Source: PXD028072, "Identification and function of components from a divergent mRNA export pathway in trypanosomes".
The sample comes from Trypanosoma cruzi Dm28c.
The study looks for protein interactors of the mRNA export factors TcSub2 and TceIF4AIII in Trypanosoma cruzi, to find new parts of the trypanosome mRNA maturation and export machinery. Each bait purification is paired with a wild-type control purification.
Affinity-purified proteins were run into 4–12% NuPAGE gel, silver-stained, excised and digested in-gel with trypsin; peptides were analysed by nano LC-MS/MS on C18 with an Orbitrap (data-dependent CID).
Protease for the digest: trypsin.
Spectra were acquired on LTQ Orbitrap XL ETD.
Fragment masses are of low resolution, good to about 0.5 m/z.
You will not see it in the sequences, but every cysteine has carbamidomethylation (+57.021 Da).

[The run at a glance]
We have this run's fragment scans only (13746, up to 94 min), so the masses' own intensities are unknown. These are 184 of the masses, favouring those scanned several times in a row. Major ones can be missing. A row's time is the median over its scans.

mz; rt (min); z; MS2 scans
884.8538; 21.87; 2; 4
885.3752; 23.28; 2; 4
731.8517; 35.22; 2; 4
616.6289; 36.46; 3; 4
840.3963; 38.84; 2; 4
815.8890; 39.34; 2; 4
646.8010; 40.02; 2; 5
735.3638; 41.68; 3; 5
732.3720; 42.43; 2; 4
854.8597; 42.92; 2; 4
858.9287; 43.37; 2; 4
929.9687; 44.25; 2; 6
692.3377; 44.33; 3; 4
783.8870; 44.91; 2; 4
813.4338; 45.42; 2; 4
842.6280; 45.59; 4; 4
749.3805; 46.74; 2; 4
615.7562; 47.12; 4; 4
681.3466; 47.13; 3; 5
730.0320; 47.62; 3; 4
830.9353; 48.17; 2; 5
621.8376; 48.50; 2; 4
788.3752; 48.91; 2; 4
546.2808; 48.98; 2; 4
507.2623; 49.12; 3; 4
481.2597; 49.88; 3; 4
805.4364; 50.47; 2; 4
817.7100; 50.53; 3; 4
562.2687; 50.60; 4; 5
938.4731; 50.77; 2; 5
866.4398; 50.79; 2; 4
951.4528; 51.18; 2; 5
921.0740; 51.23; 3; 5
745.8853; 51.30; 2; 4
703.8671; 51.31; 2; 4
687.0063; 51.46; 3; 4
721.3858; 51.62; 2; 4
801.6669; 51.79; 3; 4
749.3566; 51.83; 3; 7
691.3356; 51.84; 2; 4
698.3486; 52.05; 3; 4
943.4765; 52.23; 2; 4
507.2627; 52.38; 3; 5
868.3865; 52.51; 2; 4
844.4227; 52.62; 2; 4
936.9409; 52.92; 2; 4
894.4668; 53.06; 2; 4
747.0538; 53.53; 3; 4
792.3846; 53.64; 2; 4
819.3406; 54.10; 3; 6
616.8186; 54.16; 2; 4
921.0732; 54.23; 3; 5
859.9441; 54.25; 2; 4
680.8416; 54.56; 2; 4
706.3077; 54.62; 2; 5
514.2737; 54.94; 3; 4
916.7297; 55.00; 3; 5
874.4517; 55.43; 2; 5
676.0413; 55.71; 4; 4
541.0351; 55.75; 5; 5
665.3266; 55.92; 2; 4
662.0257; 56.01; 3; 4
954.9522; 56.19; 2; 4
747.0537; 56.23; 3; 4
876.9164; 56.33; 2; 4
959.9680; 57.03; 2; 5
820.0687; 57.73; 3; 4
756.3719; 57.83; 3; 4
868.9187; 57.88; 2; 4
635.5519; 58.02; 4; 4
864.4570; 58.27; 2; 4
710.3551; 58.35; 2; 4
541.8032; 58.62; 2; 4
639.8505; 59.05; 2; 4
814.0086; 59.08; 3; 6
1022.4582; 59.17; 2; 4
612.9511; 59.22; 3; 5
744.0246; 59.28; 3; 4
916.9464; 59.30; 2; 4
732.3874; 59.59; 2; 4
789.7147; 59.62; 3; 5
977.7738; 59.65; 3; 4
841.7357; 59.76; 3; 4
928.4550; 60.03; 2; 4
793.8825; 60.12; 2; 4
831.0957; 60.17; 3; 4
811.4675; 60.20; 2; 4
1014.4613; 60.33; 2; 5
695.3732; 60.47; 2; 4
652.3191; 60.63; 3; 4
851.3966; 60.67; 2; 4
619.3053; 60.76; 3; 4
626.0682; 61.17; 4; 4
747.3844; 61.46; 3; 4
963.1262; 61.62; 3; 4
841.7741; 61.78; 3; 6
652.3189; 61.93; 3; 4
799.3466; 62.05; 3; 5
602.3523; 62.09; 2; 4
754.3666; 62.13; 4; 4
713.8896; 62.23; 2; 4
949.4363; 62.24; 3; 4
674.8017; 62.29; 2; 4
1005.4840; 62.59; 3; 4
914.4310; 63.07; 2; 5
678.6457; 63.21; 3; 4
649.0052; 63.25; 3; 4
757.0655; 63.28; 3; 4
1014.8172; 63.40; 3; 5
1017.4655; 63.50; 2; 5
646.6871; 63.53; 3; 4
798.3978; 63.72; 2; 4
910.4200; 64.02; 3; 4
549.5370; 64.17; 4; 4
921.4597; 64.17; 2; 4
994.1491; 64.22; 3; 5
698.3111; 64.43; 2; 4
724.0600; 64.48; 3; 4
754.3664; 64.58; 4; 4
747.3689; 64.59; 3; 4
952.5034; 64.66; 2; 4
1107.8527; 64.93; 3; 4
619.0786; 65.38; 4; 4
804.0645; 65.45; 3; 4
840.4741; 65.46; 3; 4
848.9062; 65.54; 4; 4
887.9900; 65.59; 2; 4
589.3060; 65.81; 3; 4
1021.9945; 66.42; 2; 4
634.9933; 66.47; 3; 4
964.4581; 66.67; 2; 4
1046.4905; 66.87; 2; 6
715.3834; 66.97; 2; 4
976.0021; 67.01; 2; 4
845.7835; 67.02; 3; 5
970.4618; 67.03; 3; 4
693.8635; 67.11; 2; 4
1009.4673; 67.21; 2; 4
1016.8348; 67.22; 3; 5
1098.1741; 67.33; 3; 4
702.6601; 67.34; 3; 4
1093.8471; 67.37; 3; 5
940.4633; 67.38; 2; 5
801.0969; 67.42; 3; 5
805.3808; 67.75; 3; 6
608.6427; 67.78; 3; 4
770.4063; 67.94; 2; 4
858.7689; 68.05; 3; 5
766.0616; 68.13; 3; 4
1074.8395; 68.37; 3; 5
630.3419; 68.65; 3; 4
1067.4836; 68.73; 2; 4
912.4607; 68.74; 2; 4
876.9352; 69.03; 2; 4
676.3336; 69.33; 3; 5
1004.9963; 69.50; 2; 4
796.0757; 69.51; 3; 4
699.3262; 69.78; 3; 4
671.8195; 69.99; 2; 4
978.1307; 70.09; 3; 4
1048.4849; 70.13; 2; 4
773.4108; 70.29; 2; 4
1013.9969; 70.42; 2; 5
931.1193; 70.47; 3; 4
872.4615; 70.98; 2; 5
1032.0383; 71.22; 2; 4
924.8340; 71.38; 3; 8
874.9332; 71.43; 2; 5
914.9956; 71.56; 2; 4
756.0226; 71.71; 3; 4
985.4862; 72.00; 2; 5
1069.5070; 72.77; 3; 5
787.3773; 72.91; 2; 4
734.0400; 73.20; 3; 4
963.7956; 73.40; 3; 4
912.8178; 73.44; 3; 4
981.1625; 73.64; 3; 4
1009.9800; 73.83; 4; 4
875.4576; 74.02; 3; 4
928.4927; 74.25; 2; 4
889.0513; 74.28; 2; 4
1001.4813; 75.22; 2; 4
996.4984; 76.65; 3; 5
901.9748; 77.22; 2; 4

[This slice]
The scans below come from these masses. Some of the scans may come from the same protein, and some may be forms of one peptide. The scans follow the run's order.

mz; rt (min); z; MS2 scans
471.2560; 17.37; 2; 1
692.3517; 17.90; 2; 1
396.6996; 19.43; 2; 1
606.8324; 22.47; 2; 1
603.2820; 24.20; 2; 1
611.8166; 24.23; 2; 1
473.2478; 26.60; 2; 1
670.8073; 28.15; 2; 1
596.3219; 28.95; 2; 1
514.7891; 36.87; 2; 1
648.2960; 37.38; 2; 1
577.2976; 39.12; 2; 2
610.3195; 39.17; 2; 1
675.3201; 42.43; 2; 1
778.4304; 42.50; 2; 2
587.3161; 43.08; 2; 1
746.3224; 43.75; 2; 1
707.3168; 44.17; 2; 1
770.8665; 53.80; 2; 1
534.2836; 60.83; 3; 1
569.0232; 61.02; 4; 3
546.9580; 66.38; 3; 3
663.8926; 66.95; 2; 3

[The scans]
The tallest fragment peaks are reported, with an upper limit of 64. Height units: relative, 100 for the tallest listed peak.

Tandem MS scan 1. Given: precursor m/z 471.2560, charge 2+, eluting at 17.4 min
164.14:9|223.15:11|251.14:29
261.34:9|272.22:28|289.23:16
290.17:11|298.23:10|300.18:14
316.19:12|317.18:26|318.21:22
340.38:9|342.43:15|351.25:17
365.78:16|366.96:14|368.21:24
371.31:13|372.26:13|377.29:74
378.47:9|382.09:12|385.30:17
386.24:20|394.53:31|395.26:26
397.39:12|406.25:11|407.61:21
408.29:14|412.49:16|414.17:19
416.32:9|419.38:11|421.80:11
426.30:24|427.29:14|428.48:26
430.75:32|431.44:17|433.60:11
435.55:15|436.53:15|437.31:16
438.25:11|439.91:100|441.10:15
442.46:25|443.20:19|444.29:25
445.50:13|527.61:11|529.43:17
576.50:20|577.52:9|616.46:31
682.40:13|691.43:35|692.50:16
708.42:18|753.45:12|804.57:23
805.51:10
Top candidate: HLDQTLSK
Confidence: 95%
Could also be: none
Protein: Uncharacterized protein (C4B63_4g515, A0A2V2VY74)
Fragment annotation:
223.15: a2
251.14: b2
576.50: y5
577.52: y5+i
691.43: y6
692.50: y6+i
708.42: b6
804.57: y7
805.51: y7+i

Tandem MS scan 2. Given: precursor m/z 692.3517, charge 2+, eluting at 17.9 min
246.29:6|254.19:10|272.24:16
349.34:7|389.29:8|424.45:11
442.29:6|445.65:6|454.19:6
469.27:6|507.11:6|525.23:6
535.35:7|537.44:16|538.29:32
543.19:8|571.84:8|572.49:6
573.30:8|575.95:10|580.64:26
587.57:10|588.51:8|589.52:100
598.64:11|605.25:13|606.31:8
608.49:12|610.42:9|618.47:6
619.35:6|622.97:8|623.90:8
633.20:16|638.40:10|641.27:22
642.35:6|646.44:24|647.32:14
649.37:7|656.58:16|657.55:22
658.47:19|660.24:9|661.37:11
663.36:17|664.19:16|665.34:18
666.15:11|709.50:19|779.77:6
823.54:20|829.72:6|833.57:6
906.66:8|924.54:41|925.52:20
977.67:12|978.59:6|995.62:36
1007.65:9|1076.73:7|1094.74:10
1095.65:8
Top candidate: TSTVATNTASTTTK
Confidence: 99%
Could also be: none
Protein: Uncharacterized protein (C4B63_4g515, A0A2V2VY74)
Fragment annotation:
272.24: b3-H2O
349.34: y3
389.29: b4
442.29: b5-H2O
537.44: y5
589.52: y12-H2O^2
598.64: y12^2
608.49: y6
709.50: y7
823.54: y8
924.54: y9
925.52: y9+i
995.62: y10
1007.65: a11
1076.73: y11-H2O
1094.74: y11
1095.65: y11+i

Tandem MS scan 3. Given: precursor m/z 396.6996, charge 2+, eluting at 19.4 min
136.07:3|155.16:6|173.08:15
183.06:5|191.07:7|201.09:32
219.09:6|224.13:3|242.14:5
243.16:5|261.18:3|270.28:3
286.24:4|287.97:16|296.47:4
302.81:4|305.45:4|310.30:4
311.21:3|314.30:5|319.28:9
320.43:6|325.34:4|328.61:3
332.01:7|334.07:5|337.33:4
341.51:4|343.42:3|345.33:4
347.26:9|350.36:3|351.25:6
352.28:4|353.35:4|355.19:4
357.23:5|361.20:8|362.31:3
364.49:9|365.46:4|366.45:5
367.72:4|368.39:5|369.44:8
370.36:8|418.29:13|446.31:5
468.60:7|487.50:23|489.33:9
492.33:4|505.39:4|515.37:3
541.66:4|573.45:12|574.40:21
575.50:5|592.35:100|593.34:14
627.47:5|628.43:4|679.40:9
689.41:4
Top candidate: AESLMNK
Confidence: 40%
Could also be: other, probability 60%
Protein: Purine nucleoside phosphorylase (C3747_65g62, A0A2V2V2P8), if the peptide is right
Fragment annotation:
173.08: a2
183.06: b2-H2O
201.09: b2
243.16: y2-H2O
261.18: y2
287.97: b3
361.20: y6^2
574.40: y5-H2O
575.50: y5-H2O+i
592.35: y5
593.34: y5+i

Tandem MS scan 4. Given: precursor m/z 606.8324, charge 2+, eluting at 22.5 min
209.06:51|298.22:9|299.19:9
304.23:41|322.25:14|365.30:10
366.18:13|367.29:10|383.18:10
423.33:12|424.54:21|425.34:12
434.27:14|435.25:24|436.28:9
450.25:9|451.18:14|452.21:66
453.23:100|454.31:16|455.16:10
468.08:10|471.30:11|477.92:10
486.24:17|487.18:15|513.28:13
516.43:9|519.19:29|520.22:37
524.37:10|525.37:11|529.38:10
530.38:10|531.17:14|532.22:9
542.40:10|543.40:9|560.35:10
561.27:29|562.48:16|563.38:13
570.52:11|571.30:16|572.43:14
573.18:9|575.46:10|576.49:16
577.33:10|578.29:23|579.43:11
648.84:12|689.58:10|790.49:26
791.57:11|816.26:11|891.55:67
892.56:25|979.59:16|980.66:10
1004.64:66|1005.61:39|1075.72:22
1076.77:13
Top candidate: HAITTSPSAISK
Confidence: 99%
Could also be: none
Protein: Purine nucleoside phosphorylase (C3747_65g62, A0A2V2V2P8)
Fragment annotation:
209.06: b2
304.23: b3-H2O
322.25: b3
423.33: b4
524.37: b5
689.58: y7
790.49: y8
791.57: y8+i
891.55: y9
892.56: y9+i
979.59: b10
980.66: b10+i
1004.64: y10
1005.61: y10+i
1075.72: y11
1076.77: y11+i

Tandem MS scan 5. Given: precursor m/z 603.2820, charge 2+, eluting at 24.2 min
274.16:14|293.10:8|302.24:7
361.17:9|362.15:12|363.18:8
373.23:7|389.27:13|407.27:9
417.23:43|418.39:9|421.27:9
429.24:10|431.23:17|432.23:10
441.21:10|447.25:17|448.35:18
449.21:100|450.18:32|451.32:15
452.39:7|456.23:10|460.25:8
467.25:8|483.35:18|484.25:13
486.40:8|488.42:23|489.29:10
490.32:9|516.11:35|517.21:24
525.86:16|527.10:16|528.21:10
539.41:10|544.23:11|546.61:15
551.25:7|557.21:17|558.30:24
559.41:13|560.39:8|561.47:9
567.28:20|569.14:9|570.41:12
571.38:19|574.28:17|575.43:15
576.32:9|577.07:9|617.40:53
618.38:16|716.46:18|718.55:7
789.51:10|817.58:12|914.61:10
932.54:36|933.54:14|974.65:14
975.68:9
Top candidate: LCDTVEAGQGR
Confidence: 99%
Could also be: none
Protein: Uncharacterized protein (C4B63_4g515, A0A2V2VY74)
Fragment annotation:
274.16: b2
361.17: a3
389.27: b3
417.23: y4
418.39: y4+i
488.42: y5
490.32: b4
571.38: b5-H2O
617.40: y6
618.38: y6+i
716.46: y7
718.55: b6
789.51: b7
817.58: y8
932.54: y9
933.54: y9+i

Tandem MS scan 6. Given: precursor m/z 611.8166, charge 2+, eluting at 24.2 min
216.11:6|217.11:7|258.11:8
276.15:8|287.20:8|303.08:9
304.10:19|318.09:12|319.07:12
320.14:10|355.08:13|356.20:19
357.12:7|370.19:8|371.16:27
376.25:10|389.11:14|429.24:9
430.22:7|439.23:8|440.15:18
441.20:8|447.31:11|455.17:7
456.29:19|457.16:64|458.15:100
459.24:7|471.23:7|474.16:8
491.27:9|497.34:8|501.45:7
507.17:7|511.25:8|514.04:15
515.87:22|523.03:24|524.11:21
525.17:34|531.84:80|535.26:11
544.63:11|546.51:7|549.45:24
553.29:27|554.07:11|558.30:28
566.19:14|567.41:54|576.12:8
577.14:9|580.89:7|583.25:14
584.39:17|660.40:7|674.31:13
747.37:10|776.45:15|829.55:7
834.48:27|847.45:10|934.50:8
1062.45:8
Top candidate: unassigned

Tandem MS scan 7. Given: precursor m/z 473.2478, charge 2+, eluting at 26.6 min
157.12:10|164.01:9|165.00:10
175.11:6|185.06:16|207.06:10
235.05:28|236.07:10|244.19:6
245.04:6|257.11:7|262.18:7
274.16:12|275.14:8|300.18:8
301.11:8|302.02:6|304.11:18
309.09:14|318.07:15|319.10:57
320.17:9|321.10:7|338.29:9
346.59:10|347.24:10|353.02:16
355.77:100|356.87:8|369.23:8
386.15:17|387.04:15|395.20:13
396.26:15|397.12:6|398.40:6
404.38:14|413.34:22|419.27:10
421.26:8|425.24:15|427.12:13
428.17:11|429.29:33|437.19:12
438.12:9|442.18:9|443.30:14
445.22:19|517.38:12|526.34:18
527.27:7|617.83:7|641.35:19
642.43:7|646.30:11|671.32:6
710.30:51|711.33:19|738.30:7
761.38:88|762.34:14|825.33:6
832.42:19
Top candidate: LADELEQK
Confidence: 99%
Could also be: none
Protein: Putative Flagellar attachment zone protein 1 (C4B63_20g302, A0A2V2VHR4)
Fragment annotation:
157.12: a2
185.06: b2
257.11: y2-H2O
300.18: b3
404.38: y3
429.29: b4
517.38: y4
646.30: y5
671.32: b6
761.38: y6
762.34: y6+i
832.42: y7

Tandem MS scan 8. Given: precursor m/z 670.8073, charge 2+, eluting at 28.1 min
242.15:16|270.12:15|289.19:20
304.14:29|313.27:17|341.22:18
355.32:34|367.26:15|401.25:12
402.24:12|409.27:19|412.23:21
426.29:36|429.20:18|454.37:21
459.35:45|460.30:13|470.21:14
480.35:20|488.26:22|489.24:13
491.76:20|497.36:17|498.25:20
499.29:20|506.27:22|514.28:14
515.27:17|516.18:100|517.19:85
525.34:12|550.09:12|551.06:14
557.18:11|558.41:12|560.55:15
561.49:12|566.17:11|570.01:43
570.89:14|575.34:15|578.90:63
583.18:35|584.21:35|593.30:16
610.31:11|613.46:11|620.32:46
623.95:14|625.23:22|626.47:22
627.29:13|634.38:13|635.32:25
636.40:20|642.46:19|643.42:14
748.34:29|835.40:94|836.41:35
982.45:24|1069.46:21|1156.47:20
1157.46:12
Top candidate: ALSSFSQNSDER
Confidence: 99%
Could also be: none
Protein: Uncharacterized protein (C4B63_4g515, A0A2V2VY74)
Fragment annotation:
304.14: y2
341.22: b4-H2O
488.26: b5-H2O or y4-H2O
491.76: y8^2
506.27: y4 or b5
575.34: b6-H2O
578.90: y10^2
593.30: b6
620.32: y5
635.32: y11^2
748.34: y6
835.40: y7
836.41: y7+i
982.45: y8
1069.46: y9
1156.47: y10
1157.46: y10+i

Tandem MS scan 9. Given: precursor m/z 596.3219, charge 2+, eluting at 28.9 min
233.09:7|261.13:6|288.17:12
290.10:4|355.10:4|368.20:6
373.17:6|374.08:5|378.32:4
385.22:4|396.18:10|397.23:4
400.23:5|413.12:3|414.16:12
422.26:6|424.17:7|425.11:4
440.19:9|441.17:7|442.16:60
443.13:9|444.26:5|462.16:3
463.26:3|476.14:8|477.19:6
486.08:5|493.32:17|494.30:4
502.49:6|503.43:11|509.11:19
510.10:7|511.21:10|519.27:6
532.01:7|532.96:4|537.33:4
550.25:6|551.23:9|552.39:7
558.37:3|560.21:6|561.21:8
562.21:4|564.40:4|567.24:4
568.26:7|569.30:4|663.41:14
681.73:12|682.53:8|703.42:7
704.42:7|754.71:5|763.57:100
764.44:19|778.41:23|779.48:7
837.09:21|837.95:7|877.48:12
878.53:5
Top candidate: EGKVDAVAFGAK
Confidence: 99%
Could also be: none
Protein: Prostaglandin F2alpha synthase (TCDM_00059, V5BT91)
Fragment annotation:
396.18: b4-H2O
414.16: b4
422.26: y4
493.32: y5
494.30: y5+i
503.43: y10^2
511.21: b5-H2O
663.41: y7
778.41: y8
779.48: y8+i
877.48: y9
878.53: y9+i

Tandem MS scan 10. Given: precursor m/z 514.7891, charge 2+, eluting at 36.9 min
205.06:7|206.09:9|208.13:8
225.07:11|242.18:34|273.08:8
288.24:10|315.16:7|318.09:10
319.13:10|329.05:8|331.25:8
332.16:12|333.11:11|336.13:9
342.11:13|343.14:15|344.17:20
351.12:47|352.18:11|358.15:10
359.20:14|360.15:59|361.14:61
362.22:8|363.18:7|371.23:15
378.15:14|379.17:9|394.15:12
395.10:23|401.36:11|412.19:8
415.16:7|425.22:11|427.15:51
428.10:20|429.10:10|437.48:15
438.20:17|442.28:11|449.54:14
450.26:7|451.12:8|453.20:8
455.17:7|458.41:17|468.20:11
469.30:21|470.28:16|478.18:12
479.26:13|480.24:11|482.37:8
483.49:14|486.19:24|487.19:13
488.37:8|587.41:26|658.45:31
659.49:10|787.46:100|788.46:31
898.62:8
Top candidate: LQEAGELLR
Confidence: 85%
Could also be: other, probability 15%
Protein: Proline racemase A (PA45-A, Q4DA80) (or a close relative)
Fragment annotation:
225.07: b2-NH3
242.18: b2
288.24: y2
343.14: a3
371.23: b3
401.36: y3
425.22: b4-NH3
442.28: b4
458.41: y8^2
482.37: b5-NH3
587.41: y5
658.45: y6
659.49: y6+i
787.46: y7
788.46: y7+i

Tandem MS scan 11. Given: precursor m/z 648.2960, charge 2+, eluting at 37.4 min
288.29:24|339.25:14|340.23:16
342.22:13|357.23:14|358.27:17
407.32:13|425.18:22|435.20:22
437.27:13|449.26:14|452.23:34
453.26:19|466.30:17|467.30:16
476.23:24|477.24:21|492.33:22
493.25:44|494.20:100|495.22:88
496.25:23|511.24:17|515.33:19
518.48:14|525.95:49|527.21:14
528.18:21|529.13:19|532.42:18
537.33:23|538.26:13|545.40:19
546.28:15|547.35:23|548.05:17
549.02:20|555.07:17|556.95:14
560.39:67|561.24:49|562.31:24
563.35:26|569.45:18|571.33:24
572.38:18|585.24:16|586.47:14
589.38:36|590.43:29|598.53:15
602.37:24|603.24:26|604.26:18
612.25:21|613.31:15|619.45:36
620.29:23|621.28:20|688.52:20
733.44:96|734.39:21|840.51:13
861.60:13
Top candidate: GFETQPVCMAR
Confidence: 90%
Could also be: none
Protein: carboxypeptidase Taq (TCDM_01553, V5DQA0)
Fragment annotation:
407.32: a4
435.20: b4
537.33: y4
545.40: b5-H2O
563.35: b5
733.44: y6
734.39: y6+i
861.60: y7

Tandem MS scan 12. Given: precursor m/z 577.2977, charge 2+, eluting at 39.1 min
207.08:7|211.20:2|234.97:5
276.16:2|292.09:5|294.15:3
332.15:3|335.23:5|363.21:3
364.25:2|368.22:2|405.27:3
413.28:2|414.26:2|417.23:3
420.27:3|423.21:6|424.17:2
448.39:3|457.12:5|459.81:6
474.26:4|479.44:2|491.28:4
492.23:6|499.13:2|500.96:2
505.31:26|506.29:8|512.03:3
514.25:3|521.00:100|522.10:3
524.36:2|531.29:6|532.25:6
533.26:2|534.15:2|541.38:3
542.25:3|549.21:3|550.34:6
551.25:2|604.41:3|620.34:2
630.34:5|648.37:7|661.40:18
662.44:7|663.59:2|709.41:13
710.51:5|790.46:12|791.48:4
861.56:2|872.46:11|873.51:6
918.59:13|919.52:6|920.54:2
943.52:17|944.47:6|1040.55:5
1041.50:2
Top candidate: IPAYFAASGEK
Confidence: 98%
Could also be: none
Protein: Prostaglandin F2alpha synthase (TCDM_00059, V5BT91)
Fragment annotation:
211.20: b2
276.16: y2
417.23: a4
420.27: y4
474.26: y5-NH3
491.28: y5
521.00: y10^2
709.41: y7
710.51: y7+i
872.46: y8
873.51: y8+i
943.52: y9
944.47: y9+i
1040.55: y10
1041.50: y10+i

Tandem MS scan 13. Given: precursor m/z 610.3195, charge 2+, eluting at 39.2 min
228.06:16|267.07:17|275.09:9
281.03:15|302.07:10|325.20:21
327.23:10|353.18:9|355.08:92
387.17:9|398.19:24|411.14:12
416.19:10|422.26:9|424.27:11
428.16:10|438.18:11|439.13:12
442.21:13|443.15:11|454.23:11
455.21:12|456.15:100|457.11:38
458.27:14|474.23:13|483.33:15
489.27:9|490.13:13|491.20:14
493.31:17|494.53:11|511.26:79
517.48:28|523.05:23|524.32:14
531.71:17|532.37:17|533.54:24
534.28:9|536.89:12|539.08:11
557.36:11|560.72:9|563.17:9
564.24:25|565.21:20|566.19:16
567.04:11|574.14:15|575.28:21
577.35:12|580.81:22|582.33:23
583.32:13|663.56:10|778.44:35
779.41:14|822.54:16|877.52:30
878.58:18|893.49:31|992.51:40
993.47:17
Compared with scan 9, this peptide measures about 28.00 Da heavier. The peaks in common include that scan's y4, y5, y7, y8 and y9. Shifted by that mass: that scan's b4 to 442.21.
Top candidate: (+27.99)-EGKVDAVAFGAK
Confidence: 85%
Could also be: other, probability 15%
Protein: Prostaglandin F2alpha synthase (TCDM_00059, V5BT91)
Fragment annotation:
275.09: y3
325.20: b3-H2O
422.26: y4
424.27: b4-H2O
442.21: b4
493.31: y5
557.36: b5
663.56: y7
778.44: y8
779.41: y8+i
877.52: y9
878.58: y9+i

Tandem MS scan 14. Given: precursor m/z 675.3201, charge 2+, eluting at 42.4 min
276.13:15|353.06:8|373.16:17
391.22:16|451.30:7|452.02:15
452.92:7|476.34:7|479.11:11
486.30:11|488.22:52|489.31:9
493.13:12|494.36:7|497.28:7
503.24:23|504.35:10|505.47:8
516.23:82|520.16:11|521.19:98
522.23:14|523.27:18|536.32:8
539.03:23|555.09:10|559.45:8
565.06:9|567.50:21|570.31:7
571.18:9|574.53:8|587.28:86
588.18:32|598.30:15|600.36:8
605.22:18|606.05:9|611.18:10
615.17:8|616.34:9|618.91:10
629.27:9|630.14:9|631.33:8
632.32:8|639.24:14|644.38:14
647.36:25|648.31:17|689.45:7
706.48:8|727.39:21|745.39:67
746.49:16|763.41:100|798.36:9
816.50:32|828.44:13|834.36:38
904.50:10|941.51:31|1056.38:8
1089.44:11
Top candidate: (-17.03)-QSGPYAGTTIDTR
Confidence: 99%
Could also be: none
Protein: Prostaglandin F2alpha synthase (TCDM_00059, V5BT91)
Fragment annotation:
276.13: y2
353.06: b4
373.16: y3-H2O or y7-H2O^2
391.22: y3
486.30: y4-H2O
488.22: a5
516.23: b5
570.31: b6-NH3
587.28: b6
588.18: b6+i
605.22: y5
606.05: y5+i
644.38: b7
689.45: y6-NH3
706.48: y6
727.39: b8-H2O
745.39: b8
746.49: b8+i
763.41: y7
828.44: b9-H2O
834.36: y8
941.51: b10-H2O
1056.38: b11-H2O

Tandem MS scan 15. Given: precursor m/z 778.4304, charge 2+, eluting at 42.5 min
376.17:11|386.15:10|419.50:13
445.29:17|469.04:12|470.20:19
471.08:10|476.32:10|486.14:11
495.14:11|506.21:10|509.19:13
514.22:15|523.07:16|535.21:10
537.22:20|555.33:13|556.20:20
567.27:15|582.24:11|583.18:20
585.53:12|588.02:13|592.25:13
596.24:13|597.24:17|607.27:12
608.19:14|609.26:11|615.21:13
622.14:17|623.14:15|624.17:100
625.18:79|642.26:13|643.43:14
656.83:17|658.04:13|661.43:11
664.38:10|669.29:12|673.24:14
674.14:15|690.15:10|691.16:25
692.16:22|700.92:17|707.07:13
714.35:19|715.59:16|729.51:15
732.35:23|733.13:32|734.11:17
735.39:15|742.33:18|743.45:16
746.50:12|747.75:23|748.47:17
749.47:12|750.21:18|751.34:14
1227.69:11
Top candidate: no peptide assigned

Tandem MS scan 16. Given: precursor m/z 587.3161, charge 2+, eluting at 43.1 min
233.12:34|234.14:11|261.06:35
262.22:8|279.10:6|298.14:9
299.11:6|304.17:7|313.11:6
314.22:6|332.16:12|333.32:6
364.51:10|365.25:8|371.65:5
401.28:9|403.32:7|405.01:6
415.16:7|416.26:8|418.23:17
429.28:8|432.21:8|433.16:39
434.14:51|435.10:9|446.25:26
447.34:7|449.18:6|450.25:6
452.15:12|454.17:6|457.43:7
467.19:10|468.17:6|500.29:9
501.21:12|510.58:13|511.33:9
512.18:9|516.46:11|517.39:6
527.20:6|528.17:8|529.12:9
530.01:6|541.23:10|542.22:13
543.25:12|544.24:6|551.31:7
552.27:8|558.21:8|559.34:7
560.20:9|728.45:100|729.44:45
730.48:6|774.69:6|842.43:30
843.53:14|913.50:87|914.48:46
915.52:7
Top candidate: FIANPDLVER
Confidence: 99%
Could also be: none
Protein: Prostaglandin F2alpha synthase (TCDM_00059, V5BT91)
Fragment annotation:
233.12: a2
261.06: b2
332.16: b3
403.32: y3
418.23: a4
429.28: b4-NH3
446.25: b4
447.34: b4+i
457.43: y8^2
516.46: y4
728.45: y6
729.44: y6+i
842.43: y7
843.53: y7+i
913.50: y8
914.48: y8+i

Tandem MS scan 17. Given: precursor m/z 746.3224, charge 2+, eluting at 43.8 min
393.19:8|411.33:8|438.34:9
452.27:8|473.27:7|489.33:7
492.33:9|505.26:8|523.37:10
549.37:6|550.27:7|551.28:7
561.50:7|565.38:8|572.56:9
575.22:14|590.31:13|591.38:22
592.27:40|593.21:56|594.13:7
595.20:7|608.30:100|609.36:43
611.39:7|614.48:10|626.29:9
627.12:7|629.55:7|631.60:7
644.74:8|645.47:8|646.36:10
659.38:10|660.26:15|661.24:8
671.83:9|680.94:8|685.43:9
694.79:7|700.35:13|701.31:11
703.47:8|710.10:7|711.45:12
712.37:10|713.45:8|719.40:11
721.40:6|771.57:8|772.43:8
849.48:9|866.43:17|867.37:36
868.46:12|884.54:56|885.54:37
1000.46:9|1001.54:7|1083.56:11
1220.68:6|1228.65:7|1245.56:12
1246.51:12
Top candidate: TAVGYNDYPTYNN
Confidence: 90%
Could also be: none
Protein: Prostaglandin F2alpha synthase (TCDM_00059, V5BT91)
Fragment annotation:
393.19: y3-NH3
492.33: b5
590.31: y5-H2O
608.30: y5
609.36: y5+i
703.47: b7-H2O
721.40: b7
771.57: y6
866.43: b8-H2O
867.37: b8-NH3
868.46: b8-NH3+i
884.54: b8
885.54: b8+i
1000.46: y8
1220.68: y10
1228.65: b11-NH3
1245.56: b11

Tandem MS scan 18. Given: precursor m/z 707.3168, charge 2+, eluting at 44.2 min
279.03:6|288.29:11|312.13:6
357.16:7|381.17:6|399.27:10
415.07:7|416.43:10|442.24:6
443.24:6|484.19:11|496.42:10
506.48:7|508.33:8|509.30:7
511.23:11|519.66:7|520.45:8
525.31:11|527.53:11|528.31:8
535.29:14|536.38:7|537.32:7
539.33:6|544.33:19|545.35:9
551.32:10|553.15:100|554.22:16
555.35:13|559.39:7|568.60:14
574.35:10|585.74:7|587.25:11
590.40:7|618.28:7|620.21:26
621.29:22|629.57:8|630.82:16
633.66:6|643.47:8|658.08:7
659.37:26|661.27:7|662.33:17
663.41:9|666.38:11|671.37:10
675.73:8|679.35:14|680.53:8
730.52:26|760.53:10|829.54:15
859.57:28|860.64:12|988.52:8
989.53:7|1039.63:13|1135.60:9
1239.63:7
Top candidate: YDFEEADQQIR
Confidence: 99%
Could also be: none
Protein: Prostaglandin F2alpha synthase (TCDM_00059, V5BT91)
Fragment annotation:
288.29: y2
399.27: y3-NH3
416.43: y3
537.32: b4-H2O
544.33: y4
545.35: y4+i
555.35: b4
559.39: y9-H2O^2
568.60: y9^2
659.37: y5
666.38: b5-H2O
730.52: y6
859.57: y7
860.64: y7+i
988.52: y8
1135.60: y9
1239.63: b10

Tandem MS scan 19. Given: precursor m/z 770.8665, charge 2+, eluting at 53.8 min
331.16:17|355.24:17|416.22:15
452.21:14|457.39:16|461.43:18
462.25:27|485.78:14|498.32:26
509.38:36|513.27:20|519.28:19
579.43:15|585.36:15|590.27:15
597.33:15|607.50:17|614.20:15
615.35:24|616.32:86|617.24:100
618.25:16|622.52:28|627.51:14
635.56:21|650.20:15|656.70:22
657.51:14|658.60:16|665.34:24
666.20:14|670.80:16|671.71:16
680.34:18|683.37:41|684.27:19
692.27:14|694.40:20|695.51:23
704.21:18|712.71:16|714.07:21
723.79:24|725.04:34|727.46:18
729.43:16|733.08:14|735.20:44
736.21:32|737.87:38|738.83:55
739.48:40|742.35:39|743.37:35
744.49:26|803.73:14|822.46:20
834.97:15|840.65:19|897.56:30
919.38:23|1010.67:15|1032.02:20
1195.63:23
Top candidate: (-17.03)-QNADTSTAFLYAQK
Confidence: 30%
Could also be: other, probability 70%
Protein: NAA35-like TPR repeats domain-containing protein (TCDM_09229, V5D6H5), if the peptide is right
Fragment annotation:
509.38: y4
513.27: b5
622.52: y5
658.60: y12^2
683.37: b7-H2O
684.27: b7-H2O+i
840.65: y7
919.38: b9
1195.63: b11

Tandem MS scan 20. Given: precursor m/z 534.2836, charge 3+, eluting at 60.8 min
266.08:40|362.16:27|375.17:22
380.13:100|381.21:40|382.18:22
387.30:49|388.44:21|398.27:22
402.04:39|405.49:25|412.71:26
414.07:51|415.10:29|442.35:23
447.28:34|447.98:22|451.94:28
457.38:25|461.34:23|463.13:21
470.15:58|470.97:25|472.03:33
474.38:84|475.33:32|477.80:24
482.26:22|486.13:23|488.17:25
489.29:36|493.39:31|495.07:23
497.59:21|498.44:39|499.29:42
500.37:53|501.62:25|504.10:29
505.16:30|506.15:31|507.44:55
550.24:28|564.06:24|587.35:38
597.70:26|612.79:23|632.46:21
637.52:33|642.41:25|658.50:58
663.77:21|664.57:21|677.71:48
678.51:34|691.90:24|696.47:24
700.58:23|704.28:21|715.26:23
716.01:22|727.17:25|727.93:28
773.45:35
Top candidate: unknown

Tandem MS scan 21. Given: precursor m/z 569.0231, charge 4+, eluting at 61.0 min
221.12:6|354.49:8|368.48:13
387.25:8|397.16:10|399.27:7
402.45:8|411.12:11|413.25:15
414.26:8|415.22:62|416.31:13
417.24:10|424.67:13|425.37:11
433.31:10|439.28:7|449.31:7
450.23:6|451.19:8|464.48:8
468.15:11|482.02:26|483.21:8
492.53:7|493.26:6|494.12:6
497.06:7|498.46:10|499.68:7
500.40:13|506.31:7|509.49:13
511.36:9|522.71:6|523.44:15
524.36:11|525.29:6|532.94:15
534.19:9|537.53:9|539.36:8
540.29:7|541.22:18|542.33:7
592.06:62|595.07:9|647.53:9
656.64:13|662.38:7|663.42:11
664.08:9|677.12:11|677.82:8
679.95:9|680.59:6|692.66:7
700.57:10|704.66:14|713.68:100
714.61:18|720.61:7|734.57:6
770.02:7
Top candidate: AQHDWPLNEPRPETYYTR
Confidence: 99%
Could also be: none
Protein: Prostaglandin F2alpha synthase (TCDM_00059, V5BT91)
Fragment annotation:
424.67: b7^2
439.28: y3
482.02: b8^2
592.06: y9^2
595.07: b10^2
656.64: y10^2
713.68: y11^2
770.02: y12^2

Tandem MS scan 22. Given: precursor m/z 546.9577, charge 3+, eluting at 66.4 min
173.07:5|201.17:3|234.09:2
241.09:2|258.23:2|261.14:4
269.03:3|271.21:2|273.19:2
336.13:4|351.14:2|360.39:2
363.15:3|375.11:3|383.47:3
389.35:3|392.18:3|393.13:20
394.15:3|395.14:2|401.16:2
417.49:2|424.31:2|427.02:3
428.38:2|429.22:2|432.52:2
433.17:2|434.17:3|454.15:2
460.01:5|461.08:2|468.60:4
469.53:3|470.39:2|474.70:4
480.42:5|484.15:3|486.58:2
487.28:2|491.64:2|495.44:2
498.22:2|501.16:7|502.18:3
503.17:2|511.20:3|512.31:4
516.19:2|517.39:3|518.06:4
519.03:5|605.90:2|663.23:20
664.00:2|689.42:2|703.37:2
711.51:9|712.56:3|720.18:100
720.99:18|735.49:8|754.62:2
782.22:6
Top candidate: none found

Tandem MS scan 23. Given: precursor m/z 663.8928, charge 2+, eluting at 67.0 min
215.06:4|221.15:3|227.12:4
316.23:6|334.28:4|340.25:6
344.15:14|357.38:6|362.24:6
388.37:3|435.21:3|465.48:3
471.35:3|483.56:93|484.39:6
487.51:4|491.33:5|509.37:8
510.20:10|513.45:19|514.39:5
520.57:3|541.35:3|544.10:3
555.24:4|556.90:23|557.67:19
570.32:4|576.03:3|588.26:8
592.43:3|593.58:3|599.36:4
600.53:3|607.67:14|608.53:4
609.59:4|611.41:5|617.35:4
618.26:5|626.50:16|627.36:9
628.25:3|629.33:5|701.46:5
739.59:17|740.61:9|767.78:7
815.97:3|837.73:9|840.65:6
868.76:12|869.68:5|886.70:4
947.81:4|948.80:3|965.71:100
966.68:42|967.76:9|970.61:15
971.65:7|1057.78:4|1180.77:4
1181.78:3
Top candidate: (+42.01)-ATFPELLRPLK
Confidence: 99%
Could also be: none
Protein: Prostaglandin F2alpha synthase (TCDM_00059, V5BT91)
Fragment annotation:
215.06: b2
334.28: a3
340.25: y3-NH3
344.15: b3-H2O
357.38: y3
362.24: b3
483.56: y8^2
513.45: y4
514.39: y4+i
556.90: y9^2
570.32: b5-H2O
588.26: b5
607.67: y10^2
626.50: y5
627.36: y5+i
701.46: b6
739.59: y6
740.61: y6+i
868.76: y7
869.68: y7+i
965.71: y8
966.68: y8+i
970.61: b8
971.65: b8+i
1180.77: b10
1181.78: b10+i

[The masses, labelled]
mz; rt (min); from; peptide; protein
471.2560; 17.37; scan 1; HLDQTLSK; Uncharacterized protein (A0A2V2VY74)
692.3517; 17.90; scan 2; TSTVATNTASTTTK; Uncharacterized protein (A0A2V2VY74)
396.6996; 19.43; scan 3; AESLMNK (only a guess); Purine nucleoside phosphorylase (A0A2V2V2P8), if the peptide is right
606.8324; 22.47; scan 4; HAITTSPSAISK; Purine nucleoside phosphorylase (A0A2V2V2P8)
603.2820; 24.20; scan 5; LCDTVEAGQGR; Uncharacterized protein (A0A2V2VY74)
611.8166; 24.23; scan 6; unassigned; -
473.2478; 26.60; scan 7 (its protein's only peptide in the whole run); LADELEQK; Putative Flagellar attachment zone protein 1 (A0A2V2VHR4) (rests on one peptide)
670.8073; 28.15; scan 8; ALSSFSQNSDER; Uncharacterized protein (A0A2V2VY74)
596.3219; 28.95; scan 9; EGKVDAVAFGAK; Prostaglandin F2alpha synthase (V5BT91)
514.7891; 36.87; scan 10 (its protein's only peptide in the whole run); LQEAGELLR; PA45-A (or a close relative) (rests on one peptide)
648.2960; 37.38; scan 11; GFETQPVCMAR; carboxypeptidase Taq (V5DQA0)
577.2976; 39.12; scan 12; IPAYFAASGEK; Prostaglandin F2alpha synthase (V5BT91)
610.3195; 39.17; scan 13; (+27.99)-EGKVDAVAFGAK; Prostaglandin F2alpha synthase (V5BT91)
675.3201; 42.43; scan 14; (-17.03)-QSGPYAGTTIDTR; Prostaglandin F2alpha synthase (V5BT91)
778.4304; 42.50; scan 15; unassigned; -
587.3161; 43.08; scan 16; FIANPDLVER; Prostaglandin F2alpha synthase (V5BT91)
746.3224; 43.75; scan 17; TAVGYNDYPTYNN; Prostaglandin F2alpha synthase (V5BT91)
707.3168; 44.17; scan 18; YDFEEADQQIR; Prostaglandin F2alpha synthase (V5BT91)
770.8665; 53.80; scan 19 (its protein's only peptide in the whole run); (-17.03)-QNADTSTAFLYAQK (only a guess); NAA35-like TPR repeats domain-containing protein (V5D6H5), if the peptide is right (rests on one peptide)
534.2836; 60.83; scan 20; unassigned; -
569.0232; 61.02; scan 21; AQHDWPLNEPRPETYYTR; Prostaglandin F2alpha synthase (V5BT91)
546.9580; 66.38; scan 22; unassigned; -
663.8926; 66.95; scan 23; (+42.01)-ATFPELLRPLK; Prostaglandin F2alpha synthase (V5BT91)

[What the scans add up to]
- Scans 1, 2, 5 and 8: 4 peptides of Uncharacterized protein (C4B63_4g515, A0A2V2VY74). These scans cover residues 230-243, 649-656, 704-715 and 738-748 of its 783 residues.
- Scans 9, 12, 13, 14, 16, 17, 18, 21 and 23: 8 peptides of Prostaglandin F2alpha synthase (TCDM_00059, V5BT91). These scans cover residues 2-12, 144-154, 214-226 and 316-379 of its 379 residues.